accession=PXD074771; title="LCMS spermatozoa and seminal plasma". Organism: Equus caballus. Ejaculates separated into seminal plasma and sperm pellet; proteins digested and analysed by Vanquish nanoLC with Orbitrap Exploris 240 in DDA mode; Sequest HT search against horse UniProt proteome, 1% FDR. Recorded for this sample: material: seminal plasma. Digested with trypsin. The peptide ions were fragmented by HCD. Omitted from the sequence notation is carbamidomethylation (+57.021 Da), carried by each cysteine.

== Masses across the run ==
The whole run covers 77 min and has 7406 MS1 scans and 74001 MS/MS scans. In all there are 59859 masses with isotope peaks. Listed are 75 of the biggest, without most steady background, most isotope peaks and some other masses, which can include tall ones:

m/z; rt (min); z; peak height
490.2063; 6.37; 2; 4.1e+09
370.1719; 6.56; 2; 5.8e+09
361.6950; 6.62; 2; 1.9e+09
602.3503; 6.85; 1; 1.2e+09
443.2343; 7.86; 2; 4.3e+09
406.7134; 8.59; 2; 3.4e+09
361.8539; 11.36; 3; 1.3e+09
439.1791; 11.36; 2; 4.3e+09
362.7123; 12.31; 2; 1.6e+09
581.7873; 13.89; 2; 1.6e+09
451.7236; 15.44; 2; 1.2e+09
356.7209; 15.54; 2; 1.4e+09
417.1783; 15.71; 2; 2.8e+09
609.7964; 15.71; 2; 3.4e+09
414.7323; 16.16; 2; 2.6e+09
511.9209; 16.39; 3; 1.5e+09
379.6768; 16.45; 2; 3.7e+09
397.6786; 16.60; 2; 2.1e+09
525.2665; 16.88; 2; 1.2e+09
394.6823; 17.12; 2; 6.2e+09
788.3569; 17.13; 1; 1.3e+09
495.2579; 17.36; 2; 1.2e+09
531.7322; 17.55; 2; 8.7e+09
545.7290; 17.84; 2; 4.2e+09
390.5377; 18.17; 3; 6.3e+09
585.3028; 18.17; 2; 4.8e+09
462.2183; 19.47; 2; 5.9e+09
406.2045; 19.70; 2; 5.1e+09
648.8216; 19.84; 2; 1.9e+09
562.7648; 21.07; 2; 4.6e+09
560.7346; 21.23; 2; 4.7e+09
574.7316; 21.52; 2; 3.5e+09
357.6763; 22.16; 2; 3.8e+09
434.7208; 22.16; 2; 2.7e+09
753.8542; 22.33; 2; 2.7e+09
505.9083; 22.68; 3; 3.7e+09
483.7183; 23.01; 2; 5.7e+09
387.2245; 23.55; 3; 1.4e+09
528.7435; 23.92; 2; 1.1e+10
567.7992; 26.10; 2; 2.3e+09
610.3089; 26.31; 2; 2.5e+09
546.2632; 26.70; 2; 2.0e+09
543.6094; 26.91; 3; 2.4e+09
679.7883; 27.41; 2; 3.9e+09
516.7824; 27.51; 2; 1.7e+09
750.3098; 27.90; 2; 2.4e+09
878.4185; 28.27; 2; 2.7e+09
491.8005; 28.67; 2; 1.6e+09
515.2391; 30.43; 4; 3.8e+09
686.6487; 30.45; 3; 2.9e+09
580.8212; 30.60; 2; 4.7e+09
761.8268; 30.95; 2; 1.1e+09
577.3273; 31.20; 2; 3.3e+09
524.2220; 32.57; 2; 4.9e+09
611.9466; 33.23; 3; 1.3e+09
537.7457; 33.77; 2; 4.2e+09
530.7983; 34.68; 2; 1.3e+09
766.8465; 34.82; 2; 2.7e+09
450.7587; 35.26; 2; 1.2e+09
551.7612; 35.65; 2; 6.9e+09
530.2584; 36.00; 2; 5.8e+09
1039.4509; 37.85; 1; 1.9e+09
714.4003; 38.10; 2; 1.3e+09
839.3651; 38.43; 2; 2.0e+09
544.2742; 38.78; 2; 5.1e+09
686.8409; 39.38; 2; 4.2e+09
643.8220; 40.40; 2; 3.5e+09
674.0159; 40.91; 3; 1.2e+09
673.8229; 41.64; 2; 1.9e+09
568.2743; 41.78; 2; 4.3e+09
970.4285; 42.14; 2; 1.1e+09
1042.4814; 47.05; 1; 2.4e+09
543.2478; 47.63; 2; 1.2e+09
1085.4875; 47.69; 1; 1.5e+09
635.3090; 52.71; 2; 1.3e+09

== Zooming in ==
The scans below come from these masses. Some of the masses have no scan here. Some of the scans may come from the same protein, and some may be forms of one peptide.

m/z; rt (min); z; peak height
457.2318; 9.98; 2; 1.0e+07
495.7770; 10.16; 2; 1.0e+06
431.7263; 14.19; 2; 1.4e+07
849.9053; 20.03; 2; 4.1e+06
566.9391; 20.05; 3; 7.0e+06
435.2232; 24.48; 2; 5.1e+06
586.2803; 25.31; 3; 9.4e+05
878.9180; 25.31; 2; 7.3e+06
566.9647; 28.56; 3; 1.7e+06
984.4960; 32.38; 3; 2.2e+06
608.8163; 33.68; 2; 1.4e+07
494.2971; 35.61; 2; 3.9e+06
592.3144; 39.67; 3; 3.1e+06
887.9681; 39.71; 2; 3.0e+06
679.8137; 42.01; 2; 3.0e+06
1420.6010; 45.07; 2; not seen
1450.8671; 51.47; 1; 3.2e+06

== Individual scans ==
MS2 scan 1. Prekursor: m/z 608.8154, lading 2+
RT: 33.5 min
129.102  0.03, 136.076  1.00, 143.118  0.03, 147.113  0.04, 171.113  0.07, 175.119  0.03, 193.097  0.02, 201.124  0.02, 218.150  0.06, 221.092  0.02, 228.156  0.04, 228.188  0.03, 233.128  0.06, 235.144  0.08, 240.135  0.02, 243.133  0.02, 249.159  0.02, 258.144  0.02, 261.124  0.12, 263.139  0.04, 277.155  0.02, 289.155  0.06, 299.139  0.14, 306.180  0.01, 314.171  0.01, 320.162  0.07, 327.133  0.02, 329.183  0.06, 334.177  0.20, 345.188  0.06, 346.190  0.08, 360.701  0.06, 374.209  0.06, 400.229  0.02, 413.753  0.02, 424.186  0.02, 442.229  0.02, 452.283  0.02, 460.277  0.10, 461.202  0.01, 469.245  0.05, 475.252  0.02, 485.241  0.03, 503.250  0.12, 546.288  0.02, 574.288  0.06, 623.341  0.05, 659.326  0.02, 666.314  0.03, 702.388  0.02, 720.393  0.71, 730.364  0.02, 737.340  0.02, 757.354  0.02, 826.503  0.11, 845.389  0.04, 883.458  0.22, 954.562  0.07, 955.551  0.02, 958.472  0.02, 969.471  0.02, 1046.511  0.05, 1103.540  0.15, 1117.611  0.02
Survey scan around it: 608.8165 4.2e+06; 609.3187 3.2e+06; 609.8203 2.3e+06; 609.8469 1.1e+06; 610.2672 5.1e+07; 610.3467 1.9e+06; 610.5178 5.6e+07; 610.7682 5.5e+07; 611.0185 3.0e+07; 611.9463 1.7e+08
Rank 1: GSILDAMQPQR via the M+1 peak (favoured, 70%); else other (outside chance, 30%)
Fragment assignments: 175.119 (y1 +R); 400.229 (y3 +PQ); 659.326 (y5 +MQ); 730.364 (y6 +A); 845.389 (y7 +D); 958.472 (y8 +L); 258.144 (b3 +GSI); 240.135 (b3-H2O)

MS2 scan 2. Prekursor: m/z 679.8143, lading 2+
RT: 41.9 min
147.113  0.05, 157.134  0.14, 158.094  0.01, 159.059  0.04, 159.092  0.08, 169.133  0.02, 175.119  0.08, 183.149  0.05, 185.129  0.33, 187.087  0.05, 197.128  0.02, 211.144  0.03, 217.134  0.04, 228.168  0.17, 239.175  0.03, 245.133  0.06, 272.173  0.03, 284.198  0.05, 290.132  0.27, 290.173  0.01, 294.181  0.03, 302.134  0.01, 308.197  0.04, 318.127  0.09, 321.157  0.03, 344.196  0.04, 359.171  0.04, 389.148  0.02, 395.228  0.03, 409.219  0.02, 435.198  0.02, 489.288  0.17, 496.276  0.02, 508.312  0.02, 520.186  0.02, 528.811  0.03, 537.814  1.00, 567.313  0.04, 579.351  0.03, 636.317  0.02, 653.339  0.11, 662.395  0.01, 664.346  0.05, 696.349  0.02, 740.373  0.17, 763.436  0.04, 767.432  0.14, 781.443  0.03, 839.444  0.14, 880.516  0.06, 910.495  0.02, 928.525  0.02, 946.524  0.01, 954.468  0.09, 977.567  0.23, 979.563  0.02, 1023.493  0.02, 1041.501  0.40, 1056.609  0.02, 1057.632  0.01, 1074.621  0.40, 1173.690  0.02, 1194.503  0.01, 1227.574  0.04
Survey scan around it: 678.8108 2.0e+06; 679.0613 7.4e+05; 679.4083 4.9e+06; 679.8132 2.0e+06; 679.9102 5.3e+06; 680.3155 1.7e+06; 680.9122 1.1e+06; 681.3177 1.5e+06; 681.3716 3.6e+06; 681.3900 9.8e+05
Rank 1: MWSDVSPFSFR (secure, 99%)
Fragment assignments: 175.119 (y1 +R); 409.219 (y3 +SF); 653.339 (y5 +PF); 740.373 (y6 +S); 839.444 (y7 +V); 954.468 (y8 +D); 1041.501 (y9 +S); 1227.574 (y10 +W); 318.127 (b2 +MW); 520.186 (b4 +SD); 158.094 (y1-NH3); 636.317 (y5-NH3); 1023.493 (y9-H2O); 290.132 (a2); 302.134 (internal SDV); 389.148 (internal WSD); 159.092 (immonium W)
Probably mixed in: ALVPPISLATTFK/2 at m/z 679.41, with 147.113 (y1); 185.129 (b2); 284.198 (b3); 294.181 (y2); 395.228 (y3); 496.276 (y4); 567.313 (y5); 767.432 (y7); 880.516 (y8); 977.567 (y9); 1074.621 (y10); 1173.690 (y11)

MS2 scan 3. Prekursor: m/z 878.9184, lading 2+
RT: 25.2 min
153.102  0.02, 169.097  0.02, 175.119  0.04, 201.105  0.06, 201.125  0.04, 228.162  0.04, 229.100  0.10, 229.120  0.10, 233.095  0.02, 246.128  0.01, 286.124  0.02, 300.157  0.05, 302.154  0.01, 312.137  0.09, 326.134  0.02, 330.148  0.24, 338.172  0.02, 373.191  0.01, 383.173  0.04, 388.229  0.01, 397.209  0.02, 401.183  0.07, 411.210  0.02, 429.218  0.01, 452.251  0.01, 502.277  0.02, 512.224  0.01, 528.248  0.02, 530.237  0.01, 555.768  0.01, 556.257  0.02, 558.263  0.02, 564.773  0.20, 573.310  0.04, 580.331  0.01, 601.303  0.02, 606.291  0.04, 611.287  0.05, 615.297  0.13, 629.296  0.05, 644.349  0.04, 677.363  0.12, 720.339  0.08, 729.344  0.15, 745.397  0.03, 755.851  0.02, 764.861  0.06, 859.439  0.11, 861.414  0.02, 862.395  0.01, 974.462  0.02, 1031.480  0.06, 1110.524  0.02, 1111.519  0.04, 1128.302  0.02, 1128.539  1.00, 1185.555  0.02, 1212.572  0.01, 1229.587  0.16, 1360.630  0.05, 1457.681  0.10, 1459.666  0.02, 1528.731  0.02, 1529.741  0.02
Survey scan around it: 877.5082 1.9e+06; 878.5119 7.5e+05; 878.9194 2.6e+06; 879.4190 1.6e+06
Rank 1: VEAPMTPGDNTAANNVR (secure, 99%)
Fragment assignments: 175.119 (y1 +R); 388.229 (y3 +NV); 502.277 (y4 +N); 573.310 (y5 +A); 644.349 (y6 +A); 745.397 (y7 +T); 859.439 (y8 +N); 974.462 (y9 +D); 1031.480 (y10 +G); 1128.539 (y11 +P); 564.773 (y11++); 1229.587 (y12 +T); 615.297 (y12++); 1360.630 (y13 +M); 1457.681 (y14 +P); 729.344 (y14++); 1528.731 (y15 +A); 764.861 (y15++); 229.120 (b2 +VE); 300.157 (b3 +A); 397.209 (b4 +P); 528.248 (b5 +M); 629.296 (b6 +T); 1110.524 (y11-H2O); 1111.519 (y11-NH3); 555.768 (y11-H2O++); 556.257 (y11-NH3++); 1212.572 (y12-NH3); 606.291 (y12-H2O++); 720.339 (y14-H2O++); 755.851 (y15-H2O++); 611.287 (b6-H2O); 201.125 (a2); 601.303 (a6); 169.097 (internal AP); 201.105 (internal PM-CO); 229.100 (internal PM); 233.095 (internal MT); 312.137 (internal PMT-H2O); 330.148 (internal PMT); 401.183 (internal APMT); 1529.741 (y15 13C)

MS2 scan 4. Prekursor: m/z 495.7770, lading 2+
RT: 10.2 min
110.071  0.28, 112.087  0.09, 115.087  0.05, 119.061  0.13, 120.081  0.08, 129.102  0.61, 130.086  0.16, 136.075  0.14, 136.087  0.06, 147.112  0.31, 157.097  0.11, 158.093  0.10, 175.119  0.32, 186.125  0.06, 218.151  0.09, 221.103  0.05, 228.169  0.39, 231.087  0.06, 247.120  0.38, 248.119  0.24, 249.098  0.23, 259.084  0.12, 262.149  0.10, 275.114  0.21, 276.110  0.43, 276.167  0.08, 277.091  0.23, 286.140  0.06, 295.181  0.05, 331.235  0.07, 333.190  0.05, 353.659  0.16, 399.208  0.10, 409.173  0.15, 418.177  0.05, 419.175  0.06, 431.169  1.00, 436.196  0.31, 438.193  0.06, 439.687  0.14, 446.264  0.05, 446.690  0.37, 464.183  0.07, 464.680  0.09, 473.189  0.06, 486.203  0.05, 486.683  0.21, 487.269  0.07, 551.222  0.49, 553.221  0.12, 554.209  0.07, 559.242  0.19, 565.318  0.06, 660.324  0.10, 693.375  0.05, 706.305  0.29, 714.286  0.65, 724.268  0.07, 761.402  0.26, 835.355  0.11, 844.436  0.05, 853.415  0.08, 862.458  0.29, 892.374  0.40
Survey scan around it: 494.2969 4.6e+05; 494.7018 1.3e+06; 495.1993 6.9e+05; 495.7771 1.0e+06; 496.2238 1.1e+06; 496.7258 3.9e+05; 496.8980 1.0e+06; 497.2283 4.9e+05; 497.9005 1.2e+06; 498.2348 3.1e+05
Rank 1: KTSEVDLAK (probable, 90%)
Fragment assignments: 147.112 (y1 +K); 218.151 (y2 +A); 331.235 (y3 +L); 446.264 (y4 +D); 761.402 (y7 +SEV); 862.458 (y8 +T); 660.324 (b6); 844.436 (b8 +LA); 129.102 (y1-H2O); 130.086 (y1-NH3); 487.269 (precursor-NH3++)

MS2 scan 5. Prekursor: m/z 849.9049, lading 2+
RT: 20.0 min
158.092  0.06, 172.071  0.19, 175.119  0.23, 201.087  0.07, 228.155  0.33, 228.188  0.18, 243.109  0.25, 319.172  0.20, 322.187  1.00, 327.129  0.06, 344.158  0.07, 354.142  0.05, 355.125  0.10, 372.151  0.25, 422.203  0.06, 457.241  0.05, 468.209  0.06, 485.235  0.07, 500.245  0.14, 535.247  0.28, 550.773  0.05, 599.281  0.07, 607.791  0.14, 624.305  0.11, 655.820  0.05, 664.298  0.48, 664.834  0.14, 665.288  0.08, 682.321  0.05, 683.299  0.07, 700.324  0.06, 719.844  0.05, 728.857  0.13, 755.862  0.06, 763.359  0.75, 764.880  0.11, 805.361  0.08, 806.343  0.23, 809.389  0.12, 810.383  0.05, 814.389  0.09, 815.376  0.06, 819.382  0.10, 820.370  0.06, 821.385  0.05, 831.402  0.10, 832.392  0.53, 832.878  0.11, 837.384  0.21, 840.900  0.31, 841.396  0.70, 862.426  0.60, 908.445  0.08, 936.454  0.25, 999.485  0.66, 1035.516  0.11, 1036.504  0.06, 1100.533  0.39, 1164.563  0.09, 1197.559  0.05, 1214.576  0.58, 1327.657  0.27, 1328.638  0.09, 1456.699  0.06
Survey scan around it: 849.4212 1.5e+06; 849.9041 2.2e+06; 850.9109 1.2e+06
Rank 1: GNAELNTHVVESESGR (secure, 99%)
Fragment assignments: 175.119 (y1 +R); 319.172 (y3 +SG); 535.247 (y5 +SE); 763.359 (y7 +VE); 862.426 (y8 +V); 999.485 (y9 +H); 500.245 (y9++); 1100.533 (y10 +T); 550.773 (y10++); 1214.576 (y11 +N); 607.791 (y11++); 1327.657 (y12 +L); 1456.699 (y13 +E); 728.857 (y13++); 172.071 (b2 +GN); 243.109 (b3 +A); 372.151 (b4 +E); 485.235 (b5 +L); 599.281 (b6 +N); 700.324 (b7 +T); 837.384 (b8 +H); 936.454 (b9 +V); 1035.516 (b10 +V); 1164.563 (b11 +E); 158.092 (y1-NH3); 1197.559 (y11-NH3); 655.820 (y12-NH3++); 719.844 (y13-H2O++); 755.862 (y14-NH3++); 354.142 (b4-H2O); 355.125 (b4-NH3); 468.209 (b5-NH3); 682.321 (b7-H2O); 683.299 (b7-NH3); 344.158 (a4); 457.241 (a5); 809.389 (a8); 840.900 (precursor-H2O++); 841.396 (precursor-NH3++); 201.087 (internal AE)

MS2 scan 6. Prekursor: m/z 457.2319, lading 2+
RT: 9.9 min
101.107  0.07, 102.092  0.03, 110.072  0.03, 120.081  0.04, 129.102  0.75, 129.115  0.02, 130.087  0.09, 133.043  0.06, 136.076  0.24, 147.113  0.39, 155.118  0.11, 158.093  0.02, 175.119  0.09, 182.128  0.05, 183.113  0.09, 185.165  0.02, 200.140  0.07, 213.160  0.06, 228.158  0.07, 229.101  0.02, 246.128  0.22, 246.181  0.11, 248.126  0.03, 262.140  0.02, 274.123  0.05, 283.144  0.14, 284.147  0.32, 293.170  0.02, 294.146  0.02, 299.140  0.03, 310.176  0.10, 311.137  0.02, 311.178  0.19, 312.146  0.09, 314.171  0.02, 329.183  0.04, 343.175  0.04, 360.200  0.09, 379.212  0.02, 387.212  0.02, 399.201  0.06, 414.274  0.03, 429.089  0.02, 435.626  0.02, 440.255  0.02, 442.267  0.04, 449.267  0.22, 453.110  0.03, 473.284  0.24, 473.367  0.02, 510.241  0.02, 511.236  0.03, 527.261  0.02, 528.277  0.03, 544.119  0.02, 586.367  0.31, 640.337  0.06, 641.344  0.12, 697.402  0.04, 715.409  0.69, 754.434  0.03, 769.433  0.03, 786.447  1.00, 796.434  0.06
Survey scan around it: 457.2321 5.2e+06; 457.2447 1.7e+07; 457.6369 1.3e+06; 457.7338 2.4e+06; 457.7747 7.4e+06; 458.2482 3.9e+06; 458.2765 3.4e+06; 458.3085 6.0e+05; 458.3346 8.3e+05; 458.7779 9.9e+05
Rank 1: ICLQDHK (favoured, 75%); else other (outside chance, 25%)
Fragment assignments: 147.113 (y1 +K); 399.201 (y3 +DH); 527.261 (y4 +Q); 640.337 (y5 +L); 274.123 (b2 +IC); 387.212 (b3 +L); 129.102 (y1-H2O); 130.087 (y1-NH3); 510.241 (y4-NH3); 246.128 (a2); 101.107 (immonium K); 110.072 (immonium H); 133.043 (immonium C(cam))
Probably mixed in: KAEIINAR/2 at m/z 457.77, with 175.119 (y1); 200.140 (b2); 329.183 (b3); 360.200 (y3); 442.267 (b4); 473.284 (y4); 586.367 (y5); 715.409 (y6); 786.447 (y7)

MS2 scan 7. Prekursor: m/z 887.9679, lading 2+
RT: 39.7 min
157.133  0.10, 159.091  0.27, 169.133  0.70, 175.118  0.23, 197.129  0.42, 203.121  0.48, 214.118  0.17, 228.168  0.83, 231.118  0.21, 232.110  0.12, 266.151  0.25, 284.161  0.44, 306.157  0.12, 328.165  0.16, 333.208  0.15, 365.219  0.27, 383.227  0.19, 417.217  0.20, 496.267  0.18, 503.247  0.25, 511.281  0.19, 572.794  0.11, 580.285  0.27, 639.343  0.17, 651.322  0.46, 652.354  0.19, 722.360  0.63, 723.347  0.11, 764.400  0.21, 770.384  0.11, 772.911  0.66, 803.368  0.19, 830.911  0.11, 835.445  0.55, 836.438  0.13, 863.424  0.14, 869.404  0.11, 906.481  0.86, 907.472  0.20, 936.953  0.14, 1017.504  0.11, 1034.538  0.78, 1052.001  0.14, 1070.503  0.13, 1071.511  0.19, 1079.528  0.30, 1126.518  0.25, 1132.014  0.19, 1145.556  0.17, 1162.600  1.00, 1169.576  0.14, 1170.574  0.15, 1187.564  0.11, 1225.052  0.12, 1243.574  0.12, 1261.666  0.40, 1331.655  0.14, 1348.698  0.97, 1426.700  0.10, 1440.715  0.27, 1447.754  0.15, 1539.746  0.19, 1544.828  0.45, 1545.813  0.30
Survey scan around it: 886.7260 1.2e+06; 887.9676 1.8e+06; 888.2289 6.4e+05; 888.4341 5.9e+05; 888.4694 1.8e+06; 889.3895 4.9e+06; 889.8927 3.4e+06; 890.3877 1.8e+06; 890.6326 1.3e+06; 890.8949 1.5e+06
Rank 1: MVPVSVQQALAAYNQR (secure, 99%)
Fragment assignments: 175.118 (y1 +R); 417.217 (y3 +NQ); 580.285 (y4 +Y); 651.322 (y5 +A); 722.360 (y6 +A); 835.445 (y7 +L); 906.481 (y8 +A); 1034.538 (y9 +Q); 1162.600 (y10 +Q); 1261.666 (y11 +V); 1348.698 (y12 +S); 1447.754 (y13 +V); 1544.828 (y14 +P); 772.911 (y14++); 231.118 (b2 +MV); 328.165 (b3 +P); 1017.504 (y9-NH3); 1331.655 (y12-NH3); 764.400 (y14-NH3++); 496.267 (b5-H2O); 203.121 (a2); 169.133 (internal VP-CO); 197.129 (internal VP); 266.151 (internal PVS-H2O); 284.161 (internal PVS); 383.227 (internal VPVS); 639.343 (internal PVSVQQ)

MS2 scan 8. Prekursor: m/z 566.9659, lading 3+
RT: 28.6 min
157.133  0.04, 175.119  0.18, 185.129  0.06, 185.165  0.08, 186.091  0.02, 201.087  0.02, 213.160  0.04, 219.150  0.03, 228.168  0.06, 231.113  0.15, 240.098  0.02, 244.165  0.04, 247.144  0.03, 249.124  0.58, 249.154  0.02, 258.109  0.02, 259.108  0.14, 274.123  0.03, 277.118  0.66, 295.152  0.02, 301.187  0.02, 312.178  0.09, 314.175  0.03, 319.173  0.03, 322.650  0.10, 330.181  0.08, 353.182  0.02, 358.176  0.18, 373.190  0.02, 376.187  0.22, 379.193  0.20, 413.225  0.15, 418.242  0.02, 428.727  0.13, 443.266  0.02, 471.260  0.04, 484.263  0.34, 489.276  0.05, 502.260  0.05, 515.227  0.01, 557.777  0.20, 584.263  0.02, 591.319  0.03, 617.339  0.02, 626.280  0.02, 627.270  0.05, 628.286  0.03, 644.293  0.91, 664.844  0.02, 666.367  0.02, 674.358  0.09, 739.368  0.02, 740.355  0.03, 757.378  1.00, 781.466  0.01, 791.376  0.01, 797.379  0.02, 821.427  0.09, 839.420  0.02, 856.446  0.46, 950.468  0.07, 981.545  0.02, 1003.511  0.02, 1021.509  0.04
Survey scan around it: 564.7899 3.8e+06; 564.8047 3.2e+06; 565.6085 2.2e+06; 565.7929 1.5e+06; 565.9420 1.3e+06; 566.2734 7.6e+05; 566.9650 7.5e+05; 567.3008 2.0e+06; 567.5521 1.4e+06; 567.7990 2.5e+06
Rank 1: EQLFAEEAGARPGVPK (probable, 90%)
Fragment assignments: 244.165 (y2 +PK); 249.154 (y5++ +PGV); 781.466 (y8 +GAR); 981.545 (y10 +EA); 591.319 (y12++ +AE); 664.844 (y13++ +F); 258.109 (b2 +EQ); 418.242 (y9-NH3++); 240.098 (b2-H2O); 353.182 (b3-H2O)
Probably mixed in: LAEFGQAVGSR/2 at m/z 567.80, with 175.119 (y1); 185.129 (b2); 319.173 (y3); 489.276 (y5); 617.339 (y6); 674.358 (y7); 821.427 (y8); 950.468 (y9); 1021.509 (y10)

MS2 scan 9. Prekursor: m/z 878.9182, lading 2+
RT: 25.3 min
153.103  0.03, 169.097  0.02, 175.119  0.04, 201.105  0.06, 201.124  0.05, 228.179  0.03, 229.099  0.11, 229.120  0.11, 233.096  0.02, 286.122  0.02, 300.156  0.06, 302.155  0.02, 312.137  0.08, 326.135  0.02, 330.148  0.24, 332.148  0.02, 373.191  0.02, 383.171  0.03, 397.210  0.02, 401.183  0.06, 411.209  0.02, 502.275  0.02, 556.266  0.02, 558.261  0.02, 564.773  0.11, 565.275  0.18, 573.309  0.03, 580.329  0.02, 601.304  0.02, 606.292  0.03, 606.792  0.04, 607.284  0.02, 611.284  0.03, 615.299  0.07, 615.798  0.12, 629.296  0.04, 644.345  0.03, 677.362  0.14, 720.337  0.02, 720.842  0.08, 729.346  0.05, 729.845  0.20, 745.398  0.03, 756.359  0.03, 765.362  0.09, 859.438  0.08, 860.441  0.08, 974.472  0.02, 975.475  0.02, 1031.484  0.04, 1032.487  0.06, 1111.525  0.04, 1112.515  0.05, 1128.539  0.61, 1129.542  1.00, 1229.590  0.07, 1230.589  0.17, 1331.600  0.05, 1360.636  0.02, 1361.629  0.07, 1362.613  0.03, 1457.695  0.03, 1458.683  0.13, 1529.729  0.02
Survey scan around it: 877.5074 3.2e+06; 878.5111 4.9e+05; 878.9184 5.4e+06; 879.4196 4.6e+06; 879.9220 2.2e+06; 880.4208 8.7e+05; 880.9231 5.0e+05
The same precursor as scan 3 and at about the same time. Shared peaks include scan 3's y10, y11, y11++, y12, y12++, y13, y14 and y14++.
Rank 1: VEAPMTPGDNTAANNVR (secure, 99%)
Fragment assignments: 175.119 (y1 +R); 502.275 (y4 +NNV); 573.309 (y5 +A); 644.345 (y6 +A); 745.398 (y7 +T); 859.438 (y8 +N); 974.472 (y9 +D); 1031.484 (y10 +G); 1128.539 (y11 +P); 564.773 (y11++); 1229.590 (y12 +T); 615.299 (y12++); 1360.636 (y13 +M); 1457.695 (y14 +P); 729.346 (y14++); 229.120 (b2 +VE); 300.156 (b3 +A); 397.210 (b4 +P); 629.296 (b6 +MT); 1111.525 (y11-NH3); 556.266 (y11-NH3++); 606.292 (y12-H2O++); 606.792 (y12-NH3++); 720.337 (y14-H2O++); 720.842 (y14-NH3++); 756.359 (y15-NH3++); 611.284 (b6-H2O); 765.362 (b8-H2O); 201.124 (a2); 601.304 (a6); 312.137 (internal PMT-H2O); 330.148 (internal PMT); 860.441 (y8 13C); 975.475 (y9 13C)

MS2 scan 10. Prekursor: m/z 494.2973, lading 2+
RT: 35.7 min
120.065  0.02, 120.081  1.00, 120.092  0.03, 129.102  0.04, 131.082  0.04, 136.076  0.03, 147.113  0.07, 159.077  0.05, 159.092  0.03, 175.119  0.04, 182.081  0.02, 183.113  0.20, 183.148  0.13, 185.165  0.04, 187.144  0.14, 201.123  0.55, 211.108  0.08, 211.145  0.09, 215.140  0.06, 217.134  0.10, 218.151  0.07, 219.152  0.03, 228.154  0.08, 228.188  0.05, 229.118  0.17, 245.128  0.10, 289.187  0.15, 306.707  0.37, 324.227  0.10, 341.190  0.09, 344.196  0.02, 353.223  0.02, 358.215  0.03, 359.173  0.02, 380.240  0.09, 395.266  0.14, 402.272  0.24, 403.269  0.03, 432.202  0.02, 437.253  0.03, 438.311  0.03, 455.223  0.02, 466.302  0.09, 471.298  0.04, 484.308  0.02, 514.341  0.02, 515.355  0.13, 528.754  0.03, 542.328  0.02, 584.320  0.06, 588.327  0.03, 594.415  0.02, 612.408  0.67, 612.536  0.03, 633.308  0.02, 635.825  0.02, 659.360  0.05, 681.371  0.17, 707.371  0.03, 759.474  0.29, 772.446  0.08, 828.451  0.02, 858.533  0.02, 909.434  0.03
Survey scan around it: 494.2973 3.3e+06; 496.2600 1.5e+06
Rank 1: EVFPILAAK (secure, 99%)
Fragment assignments: 147.113 (y1 +K); 218.151 (y2 +A); 289.187 (y3 +A); 402.272 (y4 +L); 515.355 (y5 +I); 612.408 (y6 +P); 306.707 (y6++); 759.474 (y7 +F); 380.240 (y7++); 229.118 (b2 +EV); 129.102 (y1-H2O); 211.108 (b2-H2O); 201.123 (a2); 183.148 (internal PI-CO); 211.145 (internal PI); 217.134 (internal FP-CO); 245.128 (internal FP); 324.227 (internal PIL); 344.196 (internal VFP); 358.215 (internal FPI); 395.266 (internal PILA); 466.302 (internal PILAA); 471.298 (internal FPIL); 120.081 (immonium F)

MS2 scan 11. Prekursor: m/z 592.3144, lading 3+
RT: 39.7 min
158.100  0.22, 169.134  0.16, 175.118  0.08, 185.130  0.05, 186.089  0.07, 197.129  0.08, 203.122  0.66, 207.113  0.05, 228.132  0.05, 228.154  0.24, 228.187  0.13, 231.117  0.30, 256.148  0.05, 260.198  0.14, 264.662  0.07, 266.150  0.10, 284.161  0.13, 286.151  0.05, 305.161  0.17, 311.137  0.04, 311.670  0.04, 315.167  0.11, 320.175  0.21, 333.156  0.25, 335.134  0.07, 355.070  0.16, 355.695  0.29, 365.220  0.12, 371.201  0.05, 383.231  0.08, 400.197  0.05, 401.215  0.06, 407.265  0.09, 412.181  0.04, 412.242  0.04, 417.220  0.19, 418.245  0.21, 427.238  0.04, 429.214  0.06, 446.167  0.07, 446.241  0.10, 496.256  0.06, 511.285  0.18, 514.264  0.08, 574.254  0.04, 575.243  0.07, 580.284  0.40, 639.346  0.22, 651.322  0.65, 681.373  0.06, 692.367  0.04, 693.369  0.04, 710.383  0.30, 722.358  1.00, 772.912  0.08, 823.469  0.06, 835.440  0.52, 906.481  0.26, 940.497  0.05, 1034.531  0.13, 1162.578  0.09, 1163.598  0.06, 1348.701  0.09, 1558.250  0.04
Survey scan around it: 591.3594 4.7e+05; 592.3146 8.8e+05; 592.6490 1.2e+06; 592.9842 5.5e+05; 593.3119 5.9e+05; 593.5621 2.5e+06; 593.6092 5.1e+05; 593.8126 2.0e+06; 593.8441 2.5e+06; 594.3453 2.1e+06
Same neutral mass as scan 7, in a different charge state and at about the same time. Shared peaks include scan 7's y4, y5, y6, y7, y8, y9, y12 and y14++.
Rank 1: MVPVSVQQALAAYNQR (secure, 99%)
Fragment assignments: 175.118 (y1 +R); 417.220 (y3 +NQ); 580.284 (y4 +Y); 651.322 (y5 +A); 722.358 (y6 +A); 835.440 (y7 +L); 906.481 (y8 +A); 1034.531 (y9 +Q); 1348.701 (y12 +SVQ); 772.912 (y14++ +PV); 231.117 (b2 +MV); 427.238 (b4 +PV); 514.264 (b5 +S); 940.497 (b9); 286.151 (y2-NH3); 400.197 (y3-NH3); 496.256 (b5-H2O); 203.122 (a2); 169.134 (internal VP-CO); 185.130 (internal AL); 197.129 (internal VP); 228.132 (internal VQ); 266.150 (internal PVS-H2O); 284.161 (internal PVS); 315.167 (internal SVQ); 383.231 (internal VPVS); 511.285 (internal PVSVQ); 639.346 (internal PVSVQQ)

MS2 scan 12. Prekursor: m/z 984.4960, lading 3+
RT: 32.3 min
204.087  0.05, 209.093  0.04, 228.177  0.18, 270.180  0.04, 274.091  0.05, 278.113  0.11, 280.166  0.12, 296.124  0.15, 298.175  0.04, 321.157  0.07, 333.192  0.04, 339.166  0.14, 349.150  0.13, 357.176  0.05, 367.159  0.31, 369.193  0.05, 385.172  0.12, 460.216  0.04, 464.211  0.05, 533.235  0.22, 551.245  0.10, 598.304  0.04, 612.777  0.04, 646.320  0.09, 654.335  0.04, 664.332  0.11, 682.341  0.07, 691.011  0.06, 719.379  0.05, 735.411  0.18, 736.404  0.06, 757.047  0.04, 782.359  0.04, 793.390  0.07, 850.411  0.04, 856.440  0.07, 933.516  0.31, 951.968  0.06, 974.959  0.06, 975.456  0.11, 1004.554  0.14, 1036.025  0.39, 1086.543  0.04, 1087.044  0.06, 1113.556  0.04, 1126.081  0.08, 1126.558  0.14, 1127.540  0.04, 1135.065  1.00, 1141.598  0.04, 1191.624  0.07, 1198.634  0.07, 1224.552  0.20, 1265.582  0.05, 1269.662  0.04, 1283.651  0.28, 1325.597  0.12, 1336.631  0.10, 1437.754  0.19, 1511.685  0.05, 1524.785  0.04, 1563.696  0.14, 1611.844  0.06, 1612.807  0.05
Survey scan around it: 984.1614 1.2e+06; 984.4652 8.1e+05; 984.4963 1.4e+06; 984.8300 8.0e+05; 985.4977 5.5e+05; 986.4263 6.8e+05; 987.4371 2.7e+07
Rank 1: EPSAPSIPTPAYQSSPAAGHAPTPPTPAPR via the M+1 peak (secure, 99%)
Fragment assignments: 735.411 (y7); 933.516 (y9 +PT); 1004.554 (y10 +A); 1141.598 (y11 +H); 1198.634 (y12 +G); 1269.662 (y13 +A); 1437.754 (y15 +PA); 719.379 (y15++); 1524.785 (y16 +S); 1611.844 (y17 +S); 951.968 (y19++ +YQ); 1036.025 (y21++ +PA); 1086.543 (y22++ +T); 1135.065 (y23++ +P); 1191.624 (y24++ +I); 1283.651 (y26++ +PS); 385.172 (b4); 682.341 (b7 +PSI); 1126.081 (y23-H2O++); 1126.558 (y23-NH3++); 209.093 (b2-H2O); 296.124 (b3-H2O); 367.159 (b4-H2O); 464.211 (b5-H2O); 551.245 (b6-H2O); 664.332 (b7-H2O); 357.176 (a4); 280.166 (internal PSI-H2O); 298.175 (internal PSI); 460.216 (internal PAYQ); 1087.044 (y22++ 13C)

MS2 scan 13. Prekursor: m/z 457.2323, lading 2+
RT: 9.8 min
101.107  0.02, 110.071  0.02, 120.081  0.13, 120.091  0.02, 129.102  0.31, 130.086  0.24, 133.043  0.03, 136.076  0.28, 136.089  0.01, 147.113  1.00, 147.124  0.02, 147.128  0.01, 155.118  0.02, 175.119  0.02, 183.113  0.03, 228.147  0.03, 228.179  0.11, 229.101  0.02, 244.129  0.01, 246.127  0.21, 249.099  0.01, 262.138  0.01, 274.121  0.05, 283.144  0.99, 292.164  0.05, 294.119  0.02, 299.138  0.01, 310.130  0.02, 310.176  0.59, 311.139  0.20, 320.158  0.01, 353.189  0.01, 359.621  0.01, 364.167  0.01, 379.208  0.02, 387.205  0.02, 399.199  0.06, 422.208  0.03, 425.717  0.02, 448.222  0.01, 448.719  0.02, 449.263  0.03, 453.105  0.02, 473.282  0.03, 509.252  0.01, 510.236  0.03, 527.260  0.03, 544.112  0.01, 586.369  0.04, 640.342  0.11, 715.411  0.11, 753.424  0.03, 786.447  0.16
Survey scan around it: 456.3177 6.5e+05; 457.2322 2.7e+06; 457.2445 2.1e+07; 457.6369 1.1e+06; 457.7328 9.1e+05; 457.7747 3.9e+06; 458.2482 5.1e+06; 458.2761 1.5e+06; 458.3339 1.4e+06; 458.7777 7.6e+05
Rank 1: ICLQDHK (favoured, 75%); else ICLQHDK (outside chance, 10%); else other (outside chance, 15%)
Fragment assignments (best match): 147.113 (y1 +K); 399.199 (y3 +DH); 527.260 (y4 +Q); 640.342 (y5 +L); 274.121 (b2 +IC); 387.205 (b3 +L); 129.102 (y1-H2O); 130.086 (y1-NH3); 509.252 (y4-H2O); 510.236 (y4-NH3); 246.127 (a2); 448.222 (precursor-H2O++); 448.719 (precursor-NH3++); 101.107 (immonium K); 110.071 (immonium H); 133.043 (immonium C(cam))
Probably mixed in: KAEIINAR/2 at m/z 457.77, with 175.119 (y1); 473.282 (y4); 586.369 (y5); 715.411 (y6); 786.447 (y7)

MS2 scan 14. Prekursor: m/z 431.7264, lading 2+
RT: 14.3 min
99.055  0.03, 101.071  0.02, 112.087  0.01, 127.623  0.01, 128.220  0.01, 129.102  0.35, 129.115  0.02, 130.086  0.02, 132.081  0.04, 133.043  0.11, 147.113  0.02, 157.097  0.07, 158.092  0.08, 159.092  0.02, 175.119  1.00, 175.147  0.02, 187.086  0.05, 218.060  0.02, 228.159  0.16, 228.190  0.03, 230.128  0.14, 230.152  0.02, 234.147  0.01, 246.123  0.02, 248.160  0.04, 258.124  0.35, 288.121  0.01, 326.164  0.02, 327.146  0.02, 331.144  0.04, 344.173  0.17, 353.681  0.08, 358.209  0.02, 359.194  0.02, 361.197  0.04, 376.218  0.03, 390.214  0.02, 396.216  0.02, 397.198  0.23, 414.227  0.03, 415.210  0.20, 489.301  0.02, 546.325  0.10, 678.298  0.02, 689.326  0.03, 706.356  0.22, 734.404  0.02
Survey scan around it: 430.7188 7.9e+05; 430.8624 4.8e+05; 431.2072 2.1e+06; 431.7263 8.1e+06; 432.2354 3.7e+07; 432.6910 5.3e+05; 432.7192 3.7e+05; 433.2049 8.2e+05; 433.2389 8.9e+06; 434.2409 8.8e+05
Rank 1: GVCGLQTK (secure, 99%)
Fragment assignments: 147.113 (y1 +K); 248.160 (y2 +T); 376.218 (y3 +Q); 489.301 (y4 +L); 546.325 (y5 +G); 706.356 (y6 +C); 353.681 (y6++); 157.097 (b2 +GV); 130.086 (y1-NH3); 230.152 (y2-H2O); 358.209 (y3-H2O); 359.194 (y3-NH3); 689.326 (y6-NH3); 129.102 (a2); 331.144 (internal CGL); 101.071 (immonium Q); 133.043 (immonium C(cam))

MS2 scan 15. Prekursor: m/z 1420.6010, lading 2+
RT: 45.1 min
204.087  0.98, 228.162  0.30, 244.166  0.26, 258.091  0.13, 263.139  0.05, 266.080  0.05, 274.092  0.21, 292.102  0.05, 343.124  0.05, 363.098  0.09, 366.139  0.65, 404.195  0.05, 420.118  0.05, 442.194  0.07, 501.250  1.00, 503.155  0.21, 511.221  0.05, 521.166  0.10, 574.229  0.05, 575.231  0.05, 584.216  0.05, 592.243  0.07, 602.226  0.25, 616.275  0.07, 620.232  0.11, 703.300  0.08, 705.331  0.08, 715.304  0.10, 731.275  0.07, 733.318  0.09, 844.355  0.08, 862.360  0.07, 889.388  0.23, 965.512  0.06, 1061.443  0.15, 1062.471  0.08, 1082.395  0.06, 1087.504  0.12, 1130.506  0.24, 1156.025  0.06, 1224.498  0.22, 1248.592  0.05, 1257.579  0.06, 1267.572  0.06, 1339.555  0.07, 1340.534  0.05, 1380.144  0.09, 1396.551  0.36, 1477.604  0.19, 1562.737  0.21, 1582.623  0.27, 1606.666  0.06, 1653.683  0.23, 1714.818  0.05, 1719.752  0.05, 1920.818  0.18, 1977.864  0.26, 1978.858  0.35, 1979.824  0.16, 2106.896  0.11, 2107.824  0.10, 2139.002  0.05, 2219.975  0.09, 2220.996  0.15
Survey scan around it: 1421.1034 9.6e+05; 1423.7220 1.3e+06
Rank 1: CSDGTVLEGPGLAWGDYGDWSDPCPK via the M+1 peak (secure, 99%)
Fragment assignments: 244.166 (y2 +PK); 404.195 (y3 +C); 501.250 (y4 +P); 616.275 (y5 +D); 703.300 (y6 +S); 889.388 (y7 +W); 1061.443 (y9 +GD); 1224.498 (y10 +Y); 1396.551 (y12 +GD); 1582.623 (y13 +W); 1653.683 (y14 +A); 1920.818 (y17 +PGL); 1977.864 (y18 +G); 2106.896 (y19 +E); 2219.975 (y20 +L); 363.098 (b3 +CSD); 420.118 (b4 +G); 521.166 (b5 +T); 620.232 (b6 +V); 733.318 (b7 +L); 862.360 (b8 +E); 1257.579 (b13); 503.155 (b5-H2O); 602.226 (b6-H2O); 715.304 (b7-H2O); 844.355 (b8-H2O); 592.243 (a6); 258.091 (internal PC); 1978.858 (y18 13C); 2220.996 (y20 13C)

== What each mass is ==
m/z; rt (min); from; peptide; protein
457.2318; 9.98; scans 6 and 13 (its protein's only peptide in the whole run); ICLQDHK (uncertain); CSMD1, if the peptide is right (rests on one peptide)
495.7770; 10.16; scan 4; KTSEVDLAK; PDCD6IP
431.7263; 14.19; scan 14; GVCGLQTK; VMO1
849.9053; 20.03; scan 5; GNAELNTHVVESESGR; VMO1
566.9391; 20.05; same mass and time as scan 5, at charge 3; GNAELNTHVVESESGR; VMO1
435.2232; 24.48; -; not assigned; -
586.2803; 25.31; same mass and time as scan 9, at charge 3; VEAPMTPGDNTAANNVR; VMO1
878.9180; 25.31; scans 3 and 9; VEAPMTPGDNTAANNVR; VMO1
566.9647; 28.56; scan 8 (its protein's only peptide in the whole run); EQLFAEEAGARPGVPK; VWA1 (rests on one peptide)
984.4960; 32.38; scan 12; EPSAPSIPTPAYQSSPAAGHAPTPPTPAPR via the M+1 peak; PDCD6IP
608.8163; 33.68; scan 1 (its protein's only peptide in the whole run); GSILDAMQPQR via the M+1 peak (uncertain); VWA1, if the peptide is right (rests on one peptide)
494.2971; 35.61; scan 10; EVFPILAAK; PDCD6IP
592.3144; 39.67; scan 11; MVPVSVQQALAAYNQR; PDCD6IP
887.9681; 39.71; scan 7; MVPVSVQQALAAYNQR; PDCD6IP
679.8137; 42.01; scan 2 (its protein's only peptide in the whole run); MWSDVSPFSFR; Matrix metallopeptidase 23 (F7CSU6) (rests on one peptide)
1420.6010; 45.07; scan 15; CSDGTVLEGPGLAWGDYGDWSDPCPK via the M+1 peak; VMO1
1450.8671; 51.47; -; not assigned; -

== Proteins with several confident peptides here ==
- Scans 3, 5, 9, 14 and 15: 4 peptides of Vitelline membrane outer layer protein 1 homolog (VMO1, A0A9L0SQR9). These scans cover residues 87-102, 125-141 and 144-177 of its 209 residues.
- Scans 4, 7, 10, 11 and 12: 4 peptides of Programmed cell death 6-interacting protein (PDCD6IP, A0A3Q2HWB5). These scans cover residues 11-19, 240-248, 358-373 and 716-745 of its 907 residues.